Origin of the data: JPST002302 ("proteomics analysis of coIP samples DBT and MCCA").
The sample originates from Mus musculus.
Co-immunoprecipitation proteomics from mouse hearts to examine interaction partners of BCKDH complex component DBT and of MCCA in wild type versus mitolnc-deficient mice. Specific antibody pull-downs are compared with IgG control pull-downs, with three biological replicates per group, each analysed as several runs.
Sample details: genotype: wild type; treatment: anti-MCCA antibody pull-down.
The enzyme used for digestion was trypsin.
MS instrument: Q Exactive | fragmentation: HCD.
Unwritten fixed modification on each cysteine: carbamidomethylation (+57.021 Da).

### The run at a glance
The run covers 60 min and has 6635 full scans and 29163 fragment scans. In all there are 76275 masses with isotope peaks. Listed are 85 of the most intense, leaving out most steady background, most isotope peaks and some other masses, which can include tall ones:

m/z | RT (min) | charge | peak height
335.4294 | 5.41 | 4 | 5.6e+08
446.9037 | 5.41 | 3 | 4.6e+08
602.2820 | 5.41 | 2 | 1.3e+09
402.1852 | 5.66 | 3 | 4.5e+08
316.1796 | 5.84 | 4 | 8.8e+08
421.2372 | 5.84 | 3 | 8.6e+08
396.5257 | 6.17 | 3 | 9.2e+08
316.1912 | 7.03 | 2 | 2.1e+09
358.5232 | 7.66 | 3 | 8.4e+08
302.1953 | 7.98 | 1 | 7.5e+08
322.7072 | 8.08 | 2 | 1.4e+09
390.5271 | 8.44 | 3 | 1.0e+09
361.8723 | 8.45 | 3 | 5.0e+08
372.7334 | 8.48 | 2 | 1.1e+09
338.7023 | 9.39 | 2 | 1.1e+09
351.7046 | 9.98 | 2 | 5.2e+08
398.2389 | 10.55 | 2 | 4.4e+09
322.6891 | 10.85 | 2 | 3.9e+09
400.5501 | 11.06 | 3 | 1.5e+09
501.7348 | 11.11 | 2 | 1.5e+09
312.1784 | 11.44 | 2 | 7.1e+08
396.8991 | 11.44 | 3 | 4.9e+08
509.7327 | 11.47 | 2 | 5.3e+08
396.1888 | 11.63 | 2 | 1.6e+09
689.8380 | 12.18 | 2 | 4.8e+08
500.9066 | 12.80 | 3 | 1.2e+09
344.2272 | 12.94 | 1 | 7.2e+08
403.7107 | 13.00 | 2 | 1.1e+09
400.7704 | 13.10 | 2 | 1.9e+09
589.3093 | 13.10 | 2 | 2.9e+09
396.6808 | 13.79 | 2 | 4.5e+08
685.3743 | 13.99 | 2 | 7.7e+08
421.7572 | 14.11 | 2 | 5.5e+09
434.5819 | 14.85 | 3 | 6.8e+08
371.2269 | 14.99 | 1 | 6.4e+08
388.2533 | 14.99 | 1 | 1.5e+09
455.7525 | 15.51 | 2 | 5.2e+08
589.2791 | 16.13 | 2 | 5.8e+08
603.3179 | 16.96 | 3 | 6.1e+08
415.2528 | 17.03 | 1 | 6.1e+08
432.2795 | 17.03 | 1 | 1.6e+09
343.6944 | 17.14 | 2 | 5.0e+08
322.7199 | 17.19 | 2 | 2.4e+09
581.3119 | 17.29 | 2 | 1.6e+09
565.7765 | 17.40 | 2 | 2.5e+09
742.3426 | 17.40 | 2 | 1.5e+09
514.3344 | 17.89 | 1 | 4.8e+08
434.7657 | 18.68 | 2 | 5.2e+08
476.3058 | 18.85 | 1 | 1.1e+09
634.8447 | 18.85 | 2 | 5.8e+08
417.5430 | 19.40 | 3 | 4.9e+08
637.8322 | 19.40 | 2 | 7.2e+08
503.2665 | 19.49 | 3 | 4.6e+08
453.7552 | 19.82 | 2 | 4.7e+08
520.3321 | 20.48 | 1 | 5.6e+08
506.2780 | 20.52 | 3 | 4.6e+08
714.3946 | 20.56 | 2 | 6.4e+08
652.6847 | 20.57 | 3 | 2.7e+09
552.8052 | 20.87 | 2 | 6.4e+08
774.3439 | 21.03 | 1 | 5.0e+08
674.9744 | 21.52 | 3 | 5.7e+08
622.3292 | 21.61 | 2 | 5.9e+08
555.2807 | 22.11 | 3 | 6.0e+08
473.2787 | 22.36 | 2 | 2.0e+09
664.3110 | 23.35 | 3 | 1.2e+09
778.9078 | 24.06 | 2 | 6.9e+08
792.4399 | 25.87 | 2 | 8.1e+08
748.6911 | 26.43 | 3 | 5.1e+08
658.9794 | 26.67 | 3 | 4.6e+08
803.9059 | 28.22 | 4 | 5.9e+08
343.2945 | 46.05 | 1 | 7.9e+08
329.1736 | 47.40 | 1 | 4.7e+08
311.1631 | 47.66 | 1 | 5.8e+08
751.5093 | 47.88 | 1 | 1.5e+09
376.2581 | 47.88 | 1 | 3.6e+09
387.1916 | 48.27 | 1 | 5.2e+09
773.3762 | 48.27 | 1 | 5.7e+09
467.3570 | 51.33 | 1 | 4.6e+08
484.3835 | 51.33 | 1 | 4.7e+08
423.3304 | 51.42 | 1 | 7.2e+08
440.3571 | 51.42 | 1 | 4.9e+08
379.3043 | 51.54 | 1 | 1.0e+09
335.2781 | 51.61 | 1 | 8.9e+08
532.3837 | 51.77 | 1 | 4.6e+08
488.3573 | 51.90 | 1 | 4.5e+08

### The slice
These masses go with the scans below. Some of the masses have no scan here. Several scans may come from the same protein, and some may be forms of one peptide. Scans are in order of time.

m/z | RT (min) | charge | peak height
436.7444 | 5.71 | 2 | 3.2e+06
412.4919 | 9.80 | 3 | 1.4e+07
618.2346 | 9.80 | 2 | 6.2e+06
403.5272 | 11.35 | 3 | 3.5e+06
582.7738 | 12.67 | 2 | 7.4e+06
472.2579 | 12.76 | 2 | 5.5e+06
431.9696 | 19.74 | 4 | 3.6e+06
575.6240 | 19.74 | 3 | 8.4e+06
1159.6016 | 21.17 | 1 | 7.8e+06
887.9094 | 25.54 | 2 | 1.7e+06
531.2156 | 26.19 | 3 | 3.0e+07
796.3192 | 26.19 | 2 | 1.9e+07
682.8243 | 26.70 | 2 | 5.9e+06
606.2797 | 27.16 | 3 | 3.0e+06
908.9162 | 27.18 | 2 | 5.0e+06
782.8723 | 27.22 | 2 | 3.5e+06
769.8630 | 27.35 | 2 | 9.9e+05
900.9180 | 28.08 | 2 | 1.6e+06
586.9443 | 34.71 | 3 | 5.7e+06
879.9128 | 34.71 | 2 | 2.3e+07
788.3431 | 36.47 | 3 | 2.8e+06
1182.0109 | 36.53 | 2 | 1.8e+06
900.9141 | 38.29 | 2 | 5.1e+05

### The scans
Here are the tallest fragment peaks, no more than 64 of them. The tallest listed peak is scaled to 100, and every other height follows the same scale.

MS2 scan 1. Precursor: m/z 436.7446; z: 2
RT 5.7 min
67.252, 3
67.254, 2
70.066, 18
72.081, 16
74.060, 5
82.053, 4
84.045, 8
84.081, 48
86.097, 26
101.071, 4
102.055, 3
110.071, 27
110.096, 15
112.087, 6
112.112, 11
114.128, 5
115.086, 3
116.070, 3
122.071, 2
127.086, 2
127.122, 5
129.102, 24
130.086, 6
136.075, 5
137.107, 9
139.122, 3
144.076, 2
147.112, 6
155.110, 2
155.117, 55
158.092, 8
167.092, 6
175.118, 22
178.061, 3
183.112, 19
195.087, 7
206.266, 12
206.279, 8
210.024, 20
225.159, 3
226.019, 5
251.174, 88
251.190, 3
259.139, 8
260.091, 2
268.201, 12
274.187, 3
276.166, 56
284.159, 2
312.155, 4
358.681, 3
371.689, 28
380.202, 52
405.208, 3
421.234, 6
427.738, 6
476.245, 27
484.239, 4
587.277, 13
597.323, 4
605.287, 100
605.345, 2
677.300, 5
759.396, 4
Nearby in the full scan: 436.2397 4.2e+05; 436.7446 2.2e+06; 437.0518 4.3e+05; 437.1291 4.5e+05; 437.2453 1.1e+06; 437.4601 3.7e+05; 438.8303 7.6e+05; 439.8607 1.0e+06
Hits: not identified

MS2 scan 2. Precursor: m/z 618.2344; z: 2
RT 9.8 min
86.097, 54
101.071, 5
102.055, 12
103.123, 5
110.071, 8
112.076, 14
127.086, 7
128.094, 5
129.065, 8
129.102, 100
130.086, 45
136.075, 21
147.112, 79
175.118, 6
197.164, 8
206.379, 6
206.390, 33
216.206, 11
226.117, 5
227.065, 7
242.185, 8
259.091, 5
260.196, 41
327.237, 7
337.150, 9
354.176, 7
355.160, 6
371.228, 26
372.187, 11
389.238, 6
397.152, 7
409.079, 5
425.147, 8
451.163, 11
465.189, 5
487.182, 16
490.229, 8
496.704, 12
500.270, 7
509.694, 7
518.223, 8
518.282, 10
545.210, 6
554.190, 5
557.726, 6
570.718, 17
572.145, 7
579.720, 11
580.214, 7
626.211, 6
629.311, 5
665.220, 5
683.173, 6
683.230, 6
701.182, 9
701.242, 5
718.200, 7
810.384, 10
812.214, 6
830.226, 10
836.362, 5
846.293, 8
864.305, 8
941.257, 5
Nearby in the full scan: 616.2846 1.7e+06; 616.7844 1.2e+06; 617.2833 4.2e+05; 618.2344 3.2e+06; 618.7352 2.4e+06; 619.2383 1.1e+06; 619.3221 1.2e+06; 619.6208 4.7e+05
Hits:
* EDKYEEEIK with an iron(III) ion in place of three protons (+52.911 Da); the site is not settled: 0.90
Peak annotations:
Imm-L/I 86.097
Imm-E 102.055
y1-H2O 129.102
y1-NH3 130.086
Imm-Y 136.075
y1 147.112
y2-H2O 242.185
y2 260.196
y3-H2O 371.228
y3 389.238
y4-H2O 500.270
y4 518.282
y5-H2O 629.311
y6 810.384

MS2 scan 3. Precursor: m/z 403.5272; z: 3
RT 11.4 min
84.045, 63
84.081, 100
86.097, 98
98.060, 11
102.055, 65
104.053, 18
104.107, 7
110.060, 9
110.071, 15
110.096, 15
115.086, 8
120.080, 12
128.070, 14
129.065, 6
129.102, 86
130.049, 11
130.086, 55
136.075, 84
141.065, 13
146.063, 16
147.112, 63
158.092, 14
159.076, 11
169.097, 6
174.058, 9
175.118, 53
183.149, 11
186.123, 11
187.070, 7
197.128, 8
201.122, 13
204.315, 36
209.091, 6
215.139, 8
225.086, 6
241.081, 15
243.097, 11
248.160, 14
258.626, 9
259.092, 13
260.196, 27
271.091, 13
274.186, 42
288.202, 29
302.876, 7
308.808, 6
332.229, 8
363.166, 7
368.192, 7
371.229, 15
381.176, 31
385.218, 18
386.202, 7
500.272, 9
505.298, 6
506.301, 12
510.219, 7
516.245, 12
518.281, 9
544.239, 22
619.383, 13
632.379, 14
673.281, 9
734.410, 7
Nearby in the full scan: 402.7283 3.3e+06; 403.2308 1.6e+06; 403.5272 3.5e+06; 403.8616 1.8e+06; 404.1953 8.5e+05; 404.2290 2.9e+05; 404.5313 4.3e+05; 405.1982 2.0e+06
Against scan 2, the neutral mass is about 26.89 Da lighter. Shared peaks include that scan's y1, y2 and y4.
Hits:
* (+26)-EDKYEEEIK: 0.75
* none of these: 0.25
Peak annotations:
Imm-E-H2O 84.045
Imm-K-NH3 84.081
Imm-L/I 86.097
Imm-E 102.055
a1 128.070
y1-H2O 129.102
y1-NH3 130.086
Imm-Y 136.075
y1 147.112
a2 243.097
y2 260.196
b2 271.091
y3-H2O 371.229
b3-H2O 381.176
y4-H2O 500.272
y4 518.281
b4-H2O 544.239
b5-H2O 673.281

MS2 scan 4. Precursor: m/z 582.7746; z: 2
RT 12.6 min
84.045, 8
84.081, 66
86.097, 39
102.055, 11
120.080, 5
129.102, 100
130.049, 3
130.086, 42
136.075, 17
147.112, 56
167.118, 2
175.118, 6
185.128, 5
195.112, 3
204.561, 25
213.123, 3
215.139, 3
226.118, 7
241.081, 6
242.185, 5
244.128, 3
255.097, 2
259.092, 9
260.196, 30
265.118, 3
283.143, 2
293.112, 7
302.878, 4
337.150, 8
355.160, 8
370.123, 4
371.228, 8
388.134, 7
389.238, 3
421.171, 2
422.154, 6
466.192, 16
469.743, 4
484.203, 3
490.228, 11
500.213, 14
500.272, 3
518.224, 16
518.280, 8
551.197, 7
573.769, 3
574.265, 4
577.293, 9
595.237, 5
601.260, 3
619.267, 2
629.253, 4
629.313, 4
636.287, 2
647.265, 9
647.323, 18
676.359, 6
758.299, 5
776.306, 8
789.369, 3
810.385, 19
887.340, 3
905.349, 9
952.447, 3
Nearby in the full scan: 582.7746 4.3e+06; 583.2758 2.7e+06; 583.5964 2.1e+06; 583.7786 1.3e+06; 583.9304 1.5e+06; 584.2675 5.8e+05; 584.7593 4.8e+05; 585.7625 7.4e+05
Against scan 2, the neutral mass is about 70.92 Da lighter. Recurring here: that scan's y1, y2, y3, y4 and y6.
Hits:
* ED(-h2o)KYEEEIK: 0.55
* E(-h2o)DKYEEEIK: 0.35
Peak annotations for the first candidate:
Imm-E-H2O 84.045
Imm-K-NH3 84.081
Imm-L/I 86.097
a1 102.055
y1-H2O 129.102
y1-NH3 130.086
Imm-Y 136.075
y1 147.112
internal-D(-h2o)K 226.118
internal-EE-H2O 241.081
y2-H2O 242.185
internal-EE 259.092
y2 260.196
internal-YE-CO 265.118
internal-YE 293.112
b3-H2O 337.150
b3 355.160
internal-EEE-H2O 370.123
y3-H2O 371.228
internal-EEE 388.134
y3 389.238
internal-YEE 422.154
y7 2+ 469.743
a4 490.228
b4-H2O 500.213
y4-H2O 500.272
b4 518.224
y4 518.280
internal-YEEE 551.197
p-H2O 2+ 573.769
p-NH3 2+ 574.265
a5 619.267
b5-H2O 629.253
y5-H2O 629.313
b5 647.265
y5 647.323
b6-H2O 758.299
b6 776.306
y6 810.385
b7-H2O 887.340
b7 905.349

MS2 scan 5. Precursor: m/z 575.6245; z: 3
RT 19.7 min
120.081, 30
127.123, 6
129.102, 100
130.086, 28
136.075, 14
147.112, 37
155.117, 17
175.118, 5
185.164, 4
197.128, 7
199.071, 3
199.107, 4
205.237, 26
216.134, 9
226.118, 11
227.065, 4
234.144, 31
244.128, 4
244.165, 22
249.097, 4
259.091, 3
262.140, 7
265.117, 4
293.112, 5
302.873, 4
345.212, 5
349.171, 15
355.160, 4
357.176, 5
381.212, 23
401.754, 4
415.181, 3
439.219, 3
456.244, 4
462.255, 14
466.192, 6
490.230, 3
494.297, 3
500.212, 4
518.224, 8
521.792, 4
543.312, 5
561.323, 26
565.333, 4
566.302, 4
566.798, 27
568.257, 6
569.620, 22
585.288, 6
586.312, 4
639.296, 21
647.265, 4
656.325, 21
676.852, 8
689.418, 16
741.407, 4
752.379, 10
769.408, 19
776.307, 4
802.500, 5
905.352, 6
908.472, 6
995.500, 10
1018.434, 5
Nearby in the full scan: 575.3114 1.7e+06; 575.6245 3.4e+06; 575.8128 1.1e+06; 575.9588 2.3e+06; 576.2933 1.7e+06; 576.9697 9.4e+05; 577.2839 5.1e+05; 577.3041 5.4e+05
Hits:
* EDKYEEEIKVLSDK: 0.99
Peak annotations:
y1-H2O 129.102
y1-NH3 130.086
Imm-Y 136.075
y1 147.112
b2-H2O 227.065
y2-H2O 244.128
y2 262.140
y6 2+ 345.212
y3 349.171
b3-H2O 355.160
y7 2+ 401.754
y4 462.255
b4-H2O 518.224
y9-H2O 2+ 521.792
y5-H2O 543.312
y5 561.323
p-H2O 3+ 569.620
y10-H2O 2+ 586.312
b5-H2O 647.265
y11 2+ 676.852
y6 689.418
b6-H2O 776.307
y7 802.500
b7-H2O 905.352
b8-H2O 1018.434

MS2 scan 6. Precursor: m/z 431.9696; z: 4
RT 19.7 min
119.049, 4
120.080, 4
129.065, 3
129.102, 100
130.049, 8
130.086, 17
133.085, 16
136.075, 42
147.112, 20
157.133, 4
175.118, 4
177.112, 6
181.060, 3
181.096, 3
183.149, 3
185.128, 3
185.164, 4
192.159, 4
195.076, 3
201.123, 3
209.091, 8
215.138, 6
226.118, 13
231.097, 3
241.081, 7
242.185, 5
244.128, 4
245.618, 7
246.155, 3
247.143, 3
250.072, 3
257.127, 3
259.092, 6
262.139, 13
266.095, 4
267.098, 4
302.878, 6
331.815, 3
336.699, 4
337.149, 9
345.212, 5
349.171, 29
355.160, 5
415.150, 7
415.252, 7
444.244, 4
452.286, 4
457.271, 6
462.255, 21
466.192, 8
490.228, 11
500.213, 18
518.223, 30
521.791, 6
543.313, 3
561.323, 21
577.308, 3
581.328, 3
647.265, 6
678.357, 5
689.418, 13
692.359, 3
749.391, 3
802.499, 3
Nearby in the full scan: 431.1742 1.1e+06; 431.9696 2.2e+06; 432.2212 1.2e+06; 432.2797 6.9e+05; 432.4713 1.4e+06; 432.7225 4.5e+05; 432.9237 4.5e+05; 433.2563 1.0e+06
Same neutral mass as scan 5, in a different charge state and at about the same time. The peaks in common include that scan's y1, y2, y3, y4, y5, y6, y6 2+ and y7.
Hits:
* EDKYEEEIKVLSDK: 0.99
Peak annotations:
y1-H2O 129.102
y1-NH3 130.086
Imm-Y 136.075
y1 147.112
internal-LS 201.123
internal-EE-CO 231.097
internal-EE-H2O 241.081
internal-IK 242.185
y2-H2O 244.128
internal-EE 259.092
y2 262.139
y6-NH3 2+ 336.699
y6 2+ 345.212
y3 349.171
b3-H2O 355.160
y4-H2O 444.244
y8-H2O 2+ 457.271
y4 462.255
b4-H2O 518.223
y9-H2O 2+ 521.791
y5-H2O 543.313
y5 561.323
b5-H2O 647.265
y6 689.418
y7 802.499

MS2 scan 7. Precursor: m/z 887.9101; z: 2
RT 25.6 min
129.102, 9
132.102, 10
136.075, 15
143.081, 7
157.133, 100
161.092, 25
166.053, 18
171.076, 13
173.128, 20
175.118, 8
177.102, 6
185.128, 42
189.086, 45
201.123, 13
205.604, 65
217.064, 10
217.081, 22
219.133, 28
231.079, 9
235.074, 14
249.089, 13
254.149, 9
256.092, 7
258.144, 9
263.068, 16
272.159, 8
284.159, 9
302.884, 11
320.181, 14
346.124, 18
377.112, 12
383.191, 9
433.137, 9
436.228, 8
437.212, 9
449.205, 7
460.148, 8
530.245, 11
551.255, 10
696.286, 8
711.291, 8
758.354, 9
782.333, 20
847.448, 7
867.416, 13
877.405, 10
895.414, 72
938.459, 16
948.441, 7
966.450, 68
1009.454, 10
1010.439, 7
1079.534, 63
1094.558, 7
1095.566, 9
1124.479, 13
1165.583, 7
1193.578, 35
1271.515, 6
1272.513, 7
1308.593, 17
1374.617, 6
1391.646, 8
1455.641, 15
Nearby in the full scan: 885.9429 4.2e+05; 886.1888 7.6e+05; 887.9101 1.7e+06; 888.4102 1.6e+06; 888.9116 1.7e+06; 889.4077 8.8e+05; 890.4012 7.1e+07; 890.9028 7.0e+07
Hits:
* AISEELDHALNDM(ox)TSI: 0.99
Peak annotations:
y1 132.102
a2 157.133
internal-TS-CO 161.092
internal-TS-H2O 171.076
b2 185.128
internal-TS 189.086
y2-H2O 201.123
internal-SE 217.081
y2 219.133
internal-M(ox)T-H2O 231.079
internal-DM(ox)-CO 235.074
internal-M(ox)T 249.089
b3-H2O 254.149
internal-DM(ox) 263.068
b3 272.159
y3 320.181
internal-SEE 346.124
internal-NDM(ox) 377.112
b4-H2O 383.191
internal-HALN 436.228
internal-LDHA 437.212
y4-H2O 449.205
b5 530.245
y6 696.286
b7 758.354
a8 867.416
b8-H2O 877.405
b8 895.414
a9 938.459
b9-H2O 948.441
b9 966.450
b10 1079.534
a11 1165.583
b11 1193.578
b12 1308.593
y12 1374.617
b13-CH4SO 1391.646
b13 1455.641

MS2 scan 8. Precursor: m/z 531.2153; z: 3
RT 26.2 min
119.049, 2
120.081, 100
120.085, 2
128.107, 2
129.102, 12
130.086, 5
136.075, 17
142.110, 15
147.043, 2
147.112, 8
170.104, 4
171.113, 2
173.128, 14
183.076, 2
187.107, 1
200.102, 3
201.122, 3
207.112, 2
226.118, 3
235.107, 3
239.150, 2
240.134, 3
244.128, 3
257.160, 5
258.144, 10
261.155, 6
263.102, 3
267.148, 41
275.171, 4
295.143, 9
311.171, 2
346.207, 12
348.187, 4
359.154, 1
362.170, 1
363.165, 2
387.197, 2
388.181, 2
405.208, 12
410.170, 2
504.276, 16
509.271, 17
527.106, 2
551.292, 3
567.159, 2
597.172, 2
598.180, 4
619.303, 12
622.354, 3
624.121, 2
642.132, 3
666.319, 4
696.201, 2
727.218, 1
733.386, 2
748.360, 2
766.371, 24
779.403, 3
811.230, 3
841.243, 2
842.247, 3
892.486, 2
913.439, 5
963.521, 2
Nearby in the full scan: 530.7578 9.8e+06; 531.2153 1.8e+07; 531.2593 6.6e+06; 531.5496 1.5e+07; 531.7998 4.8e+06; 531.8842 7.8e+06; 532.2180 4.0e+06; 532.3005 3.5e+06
Hits:
* SIDDLEDELYAQK with an iron(III) ion in place of three protons (+52.911 Da) (unlocalised): 0.90
Peak annotations:
y1-H2O 129.102
y1-NH3 130.086
Imm-Y 136.075
y1 147.112
a2 173.128
b2 201.122
y2-H2O 257.160
y2-NH3 258.144
y2 275.171
y3 346.207
internal-YAQ 363.165
y4 509.271
b5 597.172
y5 622.354
y6-H2O 733.386
b7 841.243

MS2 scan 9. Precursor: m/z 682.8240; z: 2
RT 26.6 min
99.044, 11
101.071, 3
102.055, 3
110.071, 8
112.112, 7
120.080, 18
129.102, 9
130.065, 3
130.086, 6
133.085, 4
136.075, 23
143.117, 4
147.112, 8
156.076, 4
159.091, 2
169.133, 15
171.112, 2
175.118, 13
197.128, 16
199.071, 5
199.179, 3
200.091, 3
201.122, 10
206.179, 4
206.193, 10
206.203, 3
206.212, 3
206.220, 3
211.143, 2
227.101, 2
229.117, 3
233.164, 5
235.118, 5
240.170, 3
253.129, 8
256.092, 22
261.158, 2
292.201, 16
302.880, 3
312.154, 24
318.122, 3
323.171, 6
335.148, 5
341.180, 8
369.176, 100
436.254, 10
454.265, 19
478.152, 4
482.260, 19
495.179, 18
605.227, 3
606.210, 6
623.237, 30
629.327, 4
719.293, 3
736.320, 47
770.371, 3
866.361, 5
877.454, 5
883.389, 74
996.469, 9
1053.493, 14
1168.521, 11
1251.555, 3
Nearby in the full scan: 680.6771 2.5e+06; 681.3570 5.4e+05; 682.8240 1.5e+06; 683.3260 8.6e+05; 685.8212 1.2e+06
Hits:
* (+26)-LGDGLFLQCCR: 0.90
Peak annotations:
Imm-Q 101.071
a1 112.112
Imm-F 120.080
internal-GL-CO 143.117
a2 169.133
internal-GL 171.112
y1 175.118
b2 197.128
internal-LF-CO 233.164
internal-LF 261.158
b3 312.154
y2-NH3 318.122
y2 335.148
a4 341.180
b4 369.176
a5 454.265
y3-NH3 478.152
b5 482.260
y3 495.179
y4-H2O 605.227
y4-NH3 606.210
y4 623.237
b6 629.327
y5-NH3 719.293
y5 736.320
y6-NH3 866.361
y6 883.389
y7 996.469
y8 1053.493
y9 1168.521

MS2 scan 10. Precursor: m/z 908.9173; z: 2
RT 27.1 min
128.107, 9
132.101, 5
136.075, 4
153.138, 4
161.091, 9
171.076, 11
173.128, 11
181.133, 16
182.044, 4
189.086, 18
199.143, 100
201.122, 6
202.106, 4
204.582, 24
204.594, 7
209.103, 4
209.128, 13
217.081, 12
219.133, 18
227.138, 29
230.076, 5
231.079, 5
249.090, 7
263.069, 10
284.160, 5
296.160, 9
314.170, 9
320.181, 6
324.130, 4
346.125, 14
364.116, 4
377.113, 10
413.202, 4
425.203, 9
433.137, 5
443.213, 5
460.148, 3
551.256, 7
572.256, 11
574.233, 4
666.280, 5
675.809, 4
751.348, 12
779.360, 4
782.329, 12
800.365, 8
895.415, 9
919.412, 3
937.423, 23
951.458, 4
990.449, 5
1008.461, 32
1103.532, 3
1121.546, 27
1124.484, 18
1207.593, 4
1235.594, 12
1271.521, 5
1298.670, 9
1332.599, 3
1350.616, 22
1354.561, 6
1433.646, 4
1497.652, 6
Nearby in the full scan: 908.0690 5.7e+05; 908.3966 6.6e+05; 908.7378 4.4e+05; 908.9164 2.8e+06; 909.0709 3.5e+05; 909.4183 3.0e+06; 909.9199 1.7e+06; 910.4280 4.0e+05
Against scan 7, the neutral mass is about 42.01 Da heavier. The peaks in common include that scan's y1, y2 and y3. Moved by the same mass: that scan's b2 to 227.138, b3 to 314.170, b5 to 572.256, b7 to 800.365, b8 to 937.423.
Hits:
* (ac)-AISEELDHALNDM(ox)TSI: 0.85
* none of these: 0.15
Peak annotations:
y1 132.101
internal-TS-CO 161.091
internal-TS-H2O 171.076
internal-TS 189.086
a2 199.143
y2-H2O 201.122
internal-HA 209.103
b2-H2O 209.128
internal-SE 217.081
y2 219.133
b2 227.138
internal-ND 230.076
internal-M(ox)T-H2O 231.079
internal-M(ox)T 249.090
internal-DM(ox) 263.069
b3-H2O 296.160
b3 314.170
y3 320.181
internal-DHA 324.130
internal-SEE 346.125
internal-DM(ox)T 364.116
internal-NDM(ox) 377.113
b4-H2O 425.203
b4 443.213
b5 572.256
b12 2+ 675.809
b7 800.365
b8-H2O 919.412
b8 937.423
b9-H2O 990.449
b9 1008.461
b10-H2O 1103.532
b10 1121.546
a11 1207.593
b11 1235.594
b12-H2O 1332.599
b12 1350.616
b13-CH4SO 1433.646
b13 1497.652

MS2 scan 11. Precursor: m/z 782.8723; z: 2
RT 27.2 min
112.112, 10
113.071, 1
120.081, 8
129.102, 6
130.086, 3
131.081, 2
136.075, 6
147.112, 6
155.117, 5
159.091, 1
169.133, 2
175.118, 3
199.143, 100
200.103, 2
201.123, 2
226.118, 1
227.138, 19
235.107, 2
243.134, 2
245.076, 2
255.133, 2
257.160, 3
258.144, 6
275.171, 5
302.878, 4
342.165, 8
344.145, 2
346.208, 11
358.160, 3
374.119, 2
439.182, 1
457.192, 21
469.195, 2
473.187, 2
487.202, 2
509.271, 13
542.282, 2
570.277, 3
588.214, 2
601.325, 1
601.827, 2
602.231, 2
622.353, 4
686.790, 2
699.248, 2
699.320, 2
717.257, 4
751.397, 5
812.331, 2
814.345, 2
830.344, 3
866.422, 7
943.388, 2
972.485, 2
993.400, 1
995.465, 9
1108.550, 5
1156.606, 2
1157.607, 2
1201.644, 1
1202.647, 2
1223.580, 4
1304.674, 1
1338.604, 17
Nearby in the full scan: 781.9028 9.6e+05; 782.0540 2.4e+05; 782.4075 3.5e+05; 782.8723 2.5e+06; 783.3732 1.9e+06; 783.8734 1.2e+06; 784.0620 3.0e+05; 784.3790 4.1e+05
Compared with scan 8, the neutral mass is about 26.89 Da lighter. Recurring here: that scan's y1, y2, y3, y4 and y5. Moved by the same mass: that scan's b5 to 570.277, b7 to 814.345.
Hits:
* (+26)-SIDDLEDELYAQK: 0.70
* none of these: 0.30
Peak annotations:
y1-H2O 129.102
y1-NH3 130.086
Imm-Y 136.075
y1 147.112
a2 199.143
internal-AQ 200.103
b2 227.138
internal-YA 235.107
internal-LE 243.134
internal-ED 245.076
y2-H2O 257.160
y2-NH3 258.144
y2 275.171
b3 342.165
internal-IDD 344.145
y3 346.208
internal-DLE 358.160
internal-EDE 374.119
b4-H2O 439.182
b4 457.192
internal-DDLE 473.187
internal-LEDE 487.202
y4 509.271
a5 542.282
b5 570.277
y5 622.353
b6 699.320
y6 751.397
b7 814.345
y7 866.422
b8 943.388
y8 995.465
y9 1108.550
y10 1223.580
y11 1338.604

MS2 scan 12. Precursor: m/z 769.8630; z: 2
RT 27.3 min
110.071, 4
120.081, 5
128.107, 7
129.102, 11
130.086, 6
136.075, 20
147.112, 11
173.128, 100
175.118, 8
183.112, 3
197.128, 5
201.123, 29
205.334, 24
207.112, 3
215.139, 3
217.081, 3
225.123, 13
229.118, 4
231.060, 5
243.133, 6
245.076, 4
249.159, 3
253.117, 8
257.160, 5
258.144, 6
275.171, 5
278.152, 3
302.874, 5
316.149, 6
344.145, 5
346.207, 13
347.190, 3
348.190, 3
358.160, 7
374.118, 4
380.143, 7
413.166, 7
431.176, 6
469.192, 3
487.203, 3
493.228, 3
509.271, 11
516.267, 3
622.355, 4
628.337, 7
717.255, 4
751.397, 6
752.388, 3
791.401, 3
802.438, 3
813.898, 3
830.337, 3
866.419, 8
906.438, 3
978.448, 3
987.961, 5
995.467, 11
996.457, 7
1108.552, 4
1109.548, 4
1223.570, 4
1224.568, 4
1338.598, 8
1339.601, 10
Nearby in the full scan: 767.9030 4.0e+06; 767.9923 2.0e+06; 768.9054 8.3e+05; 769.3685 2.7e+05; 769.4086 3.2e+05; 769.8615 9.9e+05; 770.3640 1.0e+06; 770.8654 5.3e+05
Against scan 8, the neutral mass is about 52.91 Da lighter. The peaks in common include that scan's b2, y1, y2, y3, y4 and y5.
Hits:
* SIDDLEDELYAQK: 0.99
Peak annotations:
y1-H2O 129.102
y1-NH3 130.086
Imm-Y 136.075
y1 147.112
a2 173.128
b2-H2O 183.112
b2 201.123
internal-LE-CO 215.139
internal-ED-CO 217.081
internal-LE-H2O 225.123
internal-ID 229.118
internal-DD 231.060
internal-LE 243.133
internal-ED 245.076
y2-H2O 257.160
y2-NH3 258.144
y2 275.171
b3 316.149
internal-IDD 344.145
y3 346.207
internal-LYA 348.190
internal-DLE 358.160
internal-EDE 374.118
b4-H2O 413.166
b4 431.176
internal-LEDE 487.203
y4 509.271
y5 622.355
y6 751.397
y7 866.419
y8 995.467
y9 1108.552
y9 13C 1109.548
y10 1223.570
y10 13C 1224.568
y11 1338.598
y11 13C 1339.601

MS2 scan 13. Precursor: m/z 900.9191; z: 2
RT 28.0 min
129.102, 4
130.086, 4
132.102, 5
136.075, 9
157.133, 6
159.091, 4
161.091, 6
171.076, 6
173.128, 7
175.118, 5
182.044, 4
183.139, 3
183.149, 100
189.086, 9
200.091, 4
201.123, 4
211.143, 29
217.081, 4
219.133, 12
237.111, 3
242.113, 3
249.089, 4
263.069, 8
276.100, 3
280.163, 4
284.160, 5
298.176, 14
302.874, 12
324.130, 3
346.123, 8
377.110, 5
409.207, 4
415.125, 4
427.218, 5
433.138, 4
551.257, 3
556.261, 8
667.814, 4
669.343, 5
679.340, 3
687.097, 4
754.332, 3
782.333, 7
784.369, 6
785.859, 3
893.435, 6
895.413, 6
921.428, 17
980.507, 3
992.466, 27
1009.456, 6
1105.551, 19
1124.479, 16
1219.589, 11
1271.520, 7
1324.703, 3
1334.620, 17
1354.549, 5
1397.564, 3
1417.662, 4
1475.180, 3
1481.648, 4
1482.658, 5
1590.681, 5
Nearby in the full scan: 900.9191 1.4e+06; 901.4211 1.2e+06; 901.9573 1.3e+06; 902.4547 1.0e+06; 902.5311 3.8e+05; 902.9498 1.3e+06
Relative to scan 7, the neutral mass is about 26.02 Da heavier. Shared peaks include that scan's y1 and y2. Moved by the same mass: scan 7's b2 to 211.143, b3 to 298.176, b5 to 556.261, b7 to 784.369, b8 to 921.428.
Hits:
* (+26)-AISEELDHALNDM(ox)TSI: 0.85
* none of these: 0.15
Peak annotations:
y1 132.102
internal-TS-CO 161.091
internal-TS-H2O 171.076
a2 183.149
internal-TS 189.086
y2-H2O 201.123
b2 211.143
internal-SE 217.081
y2 219.133
internal-M(ox)T 249.089
internal-DM(ox) 263.069
b3-H2O 280.163
b3 298.176
internal-DHA 324.130
internal-SEE 346.123
internal-NDM(ox) 377.110
b4-H2O 409.207
b4 427.218
b5 556.261
b12 2+ 667.814
b6 669.343
b7 784.369
a8 893.435
b8 921.428
b9 992.466
b10 1105.551
b11 1219.589
b12 1334.620
b13-CH4SO 1417.662
b13 1481.648
b13 13C 1482.658
y14 1590.681

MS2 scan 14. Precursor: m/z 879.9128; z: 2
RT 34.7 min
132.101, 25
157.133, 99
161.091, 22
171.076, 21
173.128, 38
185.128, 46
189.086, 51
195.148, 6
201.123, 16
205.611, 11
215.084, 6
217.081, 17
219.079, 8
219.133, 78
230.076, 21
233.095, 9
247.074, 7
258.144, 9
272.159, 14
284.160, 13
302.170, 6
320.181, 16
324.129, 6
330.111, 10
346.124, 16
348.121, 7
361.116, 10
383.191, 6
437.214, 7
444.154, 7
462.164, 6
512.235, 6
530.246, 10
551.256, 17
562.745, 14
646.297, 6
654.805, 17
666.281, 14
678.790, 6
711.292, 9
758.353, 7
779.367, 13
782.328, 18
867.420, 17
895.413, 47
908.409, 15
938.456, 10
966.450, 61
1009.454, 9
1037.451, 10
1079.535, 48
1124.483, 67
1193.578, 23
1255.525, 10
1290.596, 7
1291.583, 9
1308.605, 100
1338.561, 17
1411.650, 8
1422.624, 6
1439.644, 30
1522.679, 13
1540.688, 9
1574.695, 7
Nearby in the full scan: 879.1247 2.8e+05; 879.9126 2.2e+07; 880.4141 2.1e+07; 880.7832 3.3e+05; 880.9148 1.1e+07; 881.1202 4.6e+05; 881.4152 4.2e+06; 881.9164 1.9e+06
Relative to scan 7, the neutral mass is about 15.99 Da lighter. Recurring here: that scan's b8, b9, b10, b11, b12, y1, y2 and y3. Moved by the same mass: that scan's b13 to 1439.644.
Hits:
* AISEELDHALNDMTSI: 0.99
Peak annotations:
y1 132.101
a2 157.133
internal-TS-CO 161.091
internal-TS-H2O 171.076
b2 185.128
internal-TS 189.086
y2-H2O 201.123
internal-MT-H2O 215.084
internal-SE 217.081
internal-DM-CO 219.079
y2 219.133
internal-ND 230.076
internal-MT 233.095
internal-DM 247.074
b3 272.159
y3-H2O 302.170
y3 320.181
internal-DHA 324.129
internal-DMT-H2O 330.111
internal-SEE 346.124
internal-DMT 348.121
internal-NDM 361.116
b4-H2O 383.191
internal-LDHA 437.214
internal-NDMT 462.164
b5-H2O 512.235
b5 530.246
b12-NH3 2+ 646.297
b12 2+ 654.805
b7 758.353
a8 867.420
b8 895.413
a9 938.456
b9 966.450
b10 1079.535
b11 1193.578
b12-H2O 1290.596
b12-NH3 1291.583
b12 1308.605
a13 1411.650
b13-NH3 1422.624
b13 1439.644
b14-H2O 1522.679
b14 1540.688
y14 1574.695

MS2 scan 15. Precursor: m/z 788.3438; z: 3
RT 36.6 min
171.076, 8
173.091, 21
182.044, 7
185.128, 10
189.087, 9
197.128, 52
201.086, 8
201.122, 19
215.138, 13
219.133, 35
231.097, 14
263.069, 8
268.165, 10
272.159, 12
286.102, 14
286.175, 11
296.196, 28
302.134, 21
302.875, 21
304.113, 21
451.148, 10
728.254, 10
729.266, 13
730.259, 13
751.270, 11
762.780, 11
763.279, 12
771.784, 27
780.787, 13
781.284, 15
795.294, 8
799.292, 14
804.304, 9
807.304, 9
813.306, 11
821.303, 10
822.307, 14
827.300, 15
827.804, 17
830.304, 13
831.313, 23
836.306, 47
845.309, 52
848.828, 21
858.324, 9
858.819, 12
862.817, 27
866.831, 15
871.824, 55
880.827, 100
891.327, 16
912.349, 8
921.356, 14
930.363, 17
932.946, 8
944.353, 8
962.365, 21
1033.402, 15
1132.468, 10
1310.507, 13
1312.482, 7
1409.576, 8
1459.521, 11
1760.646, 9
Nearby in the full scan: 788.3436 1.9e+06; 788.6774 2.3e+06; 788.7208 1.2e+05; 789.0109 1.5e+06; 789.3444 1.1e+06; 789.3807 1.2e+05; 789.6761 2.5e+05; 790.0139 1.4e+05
Hits:
* TSDM(ox)GGYATCHDFTEAVITALS: 0.99
Peak annotations:
b2-H2O 171.076
internal-AT 173.091
internal-AL 185.128
b2 189.087
internal-IT-H2O 197.128
internal-EA 201.086
y2-H2O 201.122
internal-IT 215.138
y2 219.133
internal-TE 231.097
internal-DM(ox) 263.069
internal-ITA-H2O 268.165
y3-H2O 272.159
b3-H2O 286.102
internal-ITA 286.175
internal-TEA 302.134
b3 304.113
b4 451.148
b7 728.254
b13 2+ 730.259
b14-H2O 2+ 771.784
b14 2+ 780.787
b8-H2O 781.284
b8 799.292
b15-H2O 2+ 836.306
b15 2+ 845.309
b16-H2O 2+ 871.824
b16 2+ 880.827
b17-H2O 2+ 921.356
b17 2+ 930.363
b13 1459.521
b16 1760.646

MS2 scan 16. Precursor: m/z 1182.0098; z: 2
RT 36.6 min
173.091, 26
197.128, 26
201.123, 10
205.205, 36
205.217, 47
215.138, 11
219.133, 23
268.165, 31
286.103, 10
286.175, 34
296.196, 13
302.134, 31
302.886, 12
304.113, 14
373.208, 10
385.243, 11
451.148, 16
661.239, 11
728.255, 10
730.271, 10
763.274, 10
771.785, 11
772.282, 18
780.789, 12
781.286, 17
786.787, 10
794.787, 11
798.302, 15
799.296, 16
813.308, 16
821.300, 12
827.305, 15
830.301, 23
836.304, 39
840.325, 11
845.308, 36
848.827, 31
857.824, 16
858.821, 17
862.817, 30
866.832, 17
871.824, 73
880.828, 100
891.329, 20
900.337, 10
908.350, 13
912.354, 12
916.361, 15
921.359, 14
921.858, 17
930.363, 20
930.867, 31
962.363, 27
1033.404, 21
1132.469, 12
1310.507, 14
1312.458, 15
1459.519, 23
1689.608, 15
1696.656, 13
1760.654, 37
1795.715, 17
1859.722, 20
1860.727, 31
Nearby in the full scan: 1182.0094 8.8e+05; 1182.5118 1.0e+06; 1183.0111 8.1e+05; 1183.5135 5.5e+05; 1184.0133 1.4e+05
The same neutral mass as scan 15, at another charge and at about the same time. Recurring here: that scan's b13, b13 2+, b14 2+, b15 2+, b16, b16 2+, b17 2+ and y2.
Hits:
* TSDM(ox)GGYATCHDFTEAVITALS: 0.99
Peak annotations:
internal-AT 173.091
internal-IT-H2O 197.128
y2-H2O 201.123
internal-IT 215.138
y2 219.133
internal-ITA-H2O 268.165
b3-H2O 286.103
internal-ITA 286.175
internal-TEA 302.134
b3 304.113
y4-H2O 373.208
internal-AVIT 385.243
b4 451.148
b7 728.255
b13 2+ 730.271
b14-H2O 2+ 771.785
b14-H2O 2+ 13C 772.282
b14 2+ 780.789
b8-H2O 781.286
b8 799.296
b15-H2O 2+ 836.304
b15 2+ 845.308
b16-H2O 2+ 871.824
b16 2+ 880.828
b9 900.337
b17-H2O 2+ 921.359
b17-H2O 2+ 13C 921.858
b17 2+ 930.363
b17 2+ 13C 930.867
b12 1312.458
b13 1459.519
b15 1689.608
b16-CH4SO 1696.656
b16 1760.654
b17-CH4SO 1795.715
b17 1859.722
b17 13C 1860.727

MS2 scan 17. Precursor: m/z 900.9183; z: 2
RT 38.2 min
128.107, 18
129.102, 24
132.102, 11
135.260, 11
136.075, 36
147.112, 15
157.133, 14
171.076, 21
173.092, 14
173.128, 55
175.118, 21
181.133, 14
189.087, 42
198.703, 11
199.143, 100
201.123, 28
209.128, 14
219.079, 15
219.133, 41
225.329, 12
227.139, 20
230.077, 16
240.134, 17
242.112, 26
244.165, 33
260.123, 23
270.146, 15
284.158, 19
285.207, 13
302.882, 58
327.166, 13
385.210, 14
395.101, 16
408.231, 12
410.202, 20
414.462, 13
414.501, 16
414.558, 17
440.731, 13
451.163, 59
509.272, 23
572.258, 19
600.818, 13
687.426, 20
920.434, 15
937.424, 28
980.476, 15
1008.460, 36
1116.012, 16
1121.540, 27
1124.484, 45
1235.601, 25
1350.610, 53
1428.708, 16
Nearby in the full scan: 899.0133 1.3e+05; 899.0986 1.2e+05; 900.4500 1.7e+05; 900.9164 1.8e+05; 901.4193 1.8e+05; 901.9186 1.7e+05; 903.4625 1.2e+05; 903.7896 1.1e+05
Against scan 10, this peptide measures about 16.00 Da lighter. The peaks in common include scan 10's b2, b5, b8, b9, b10, b12, y1 and y2.
Hits:
* (ac)-AISEELDHALNDMTSI: 0.80
* none of these: 0.20
Peak annotations:
y1 132.102
a2 199.143
y2-H2O 201.123
b2-H2O 209.128
y2 219.133
b2 227.139
b5 572.258
b8 937.424
b9 1008.460
b10 1121.540
b12 1350.610

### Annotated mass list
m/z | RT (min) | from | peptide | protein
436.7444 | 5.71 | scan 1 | unknown | -
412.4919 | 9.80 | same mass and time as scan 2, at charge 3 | EDKYEEEIK with an iron(III) ion in place of three protons (+52.911 Da); the site is not settled | Tpm1 (or a close relative)
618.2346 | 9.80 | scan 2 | EDKYEEEIK and an iron(III) ion in place of three protons (+52.911 Da), position not fixed by the fragments | Tpm1 (or a close relative)
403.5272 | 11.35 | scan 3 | (+26)-EDKYEEEIK (uncertain) | Tpm1 (or a close relative), if the peptide is right
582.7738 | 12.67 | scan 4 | ED(-h2o)KYEEEIK (site uncertain) | Tpm1 (or a close relative)
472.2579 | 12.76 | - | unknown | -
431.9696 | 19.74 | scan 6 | EDKYEEEIKVLSDK | Tpm1
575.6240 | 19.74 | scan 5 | EDKYEEEIKVLSDK | Tpm1
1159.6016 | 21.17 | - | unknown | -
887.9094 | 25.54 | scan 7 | AISEELDHALNDM(ox)TSI | Tpm1
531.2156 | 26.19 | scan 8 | SIDDLEDELYAQK + an iron(III) ion in place of three protons (+52.911 Da) (site open) | Tpm1
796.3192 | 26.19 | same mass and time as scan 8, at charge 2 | SIDDLEDELYAQK and an iron(III) ion in place of three protons (+52.911 Da), position not fixed by the fragments | Tpm1
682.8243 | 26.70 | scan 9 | (+26)-LGDGLFLQCCR | Idh3g
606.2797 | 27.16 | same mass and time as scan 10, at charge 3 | (ac)-AISEELDHALNDM(ox)TSI | Tpm1
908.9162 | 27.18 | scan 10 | (ac)-AISEELDHALNDM(ox)TSI | Tpm1
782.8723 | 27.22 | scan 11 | (+26)-SIDDLEDELYAQK (uncertain) | Tpm1, if the peptide is right
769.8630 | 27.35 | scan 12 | SIDDLEDELYAQK | Tpm1
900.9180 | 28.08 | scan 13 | (+26)-AISEELDHALNDM(ox)TSI | Tpm1
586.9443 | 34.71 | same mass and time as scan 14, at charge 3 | AISEELDHALNDMTSI | Tpm1
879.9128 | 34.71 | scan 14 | AISEELDHALNDMTSI | Tpm1
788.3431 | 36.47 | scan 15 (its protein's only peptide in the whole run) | TSDM(ox)GGYATCHDFTEAVITALS | Idh3b (rests on one peptide)
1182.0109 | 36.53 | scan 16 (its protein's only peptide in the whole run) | TSDM(ox)GGYATCHDFTEAVITALS | Idh3b (rests on one peptide)
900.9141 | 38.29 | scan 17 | (ac)-AISEELDHALNDMTSI (uncertain) | Tpm1, if the peptide is right

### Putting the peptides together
- Scans 2, 4, 5, 6, 7, 8, 10, 12, 13 and 14: 4 peptides of Tropomyosin alpha-1 chain (Tpm1, P58771). These scans cover residues 218-231, 252-264 and 269-284 of its 284 residues. 1 of the peptides could also come from a close relative. Scans 3, 11 and 17 may belong here too.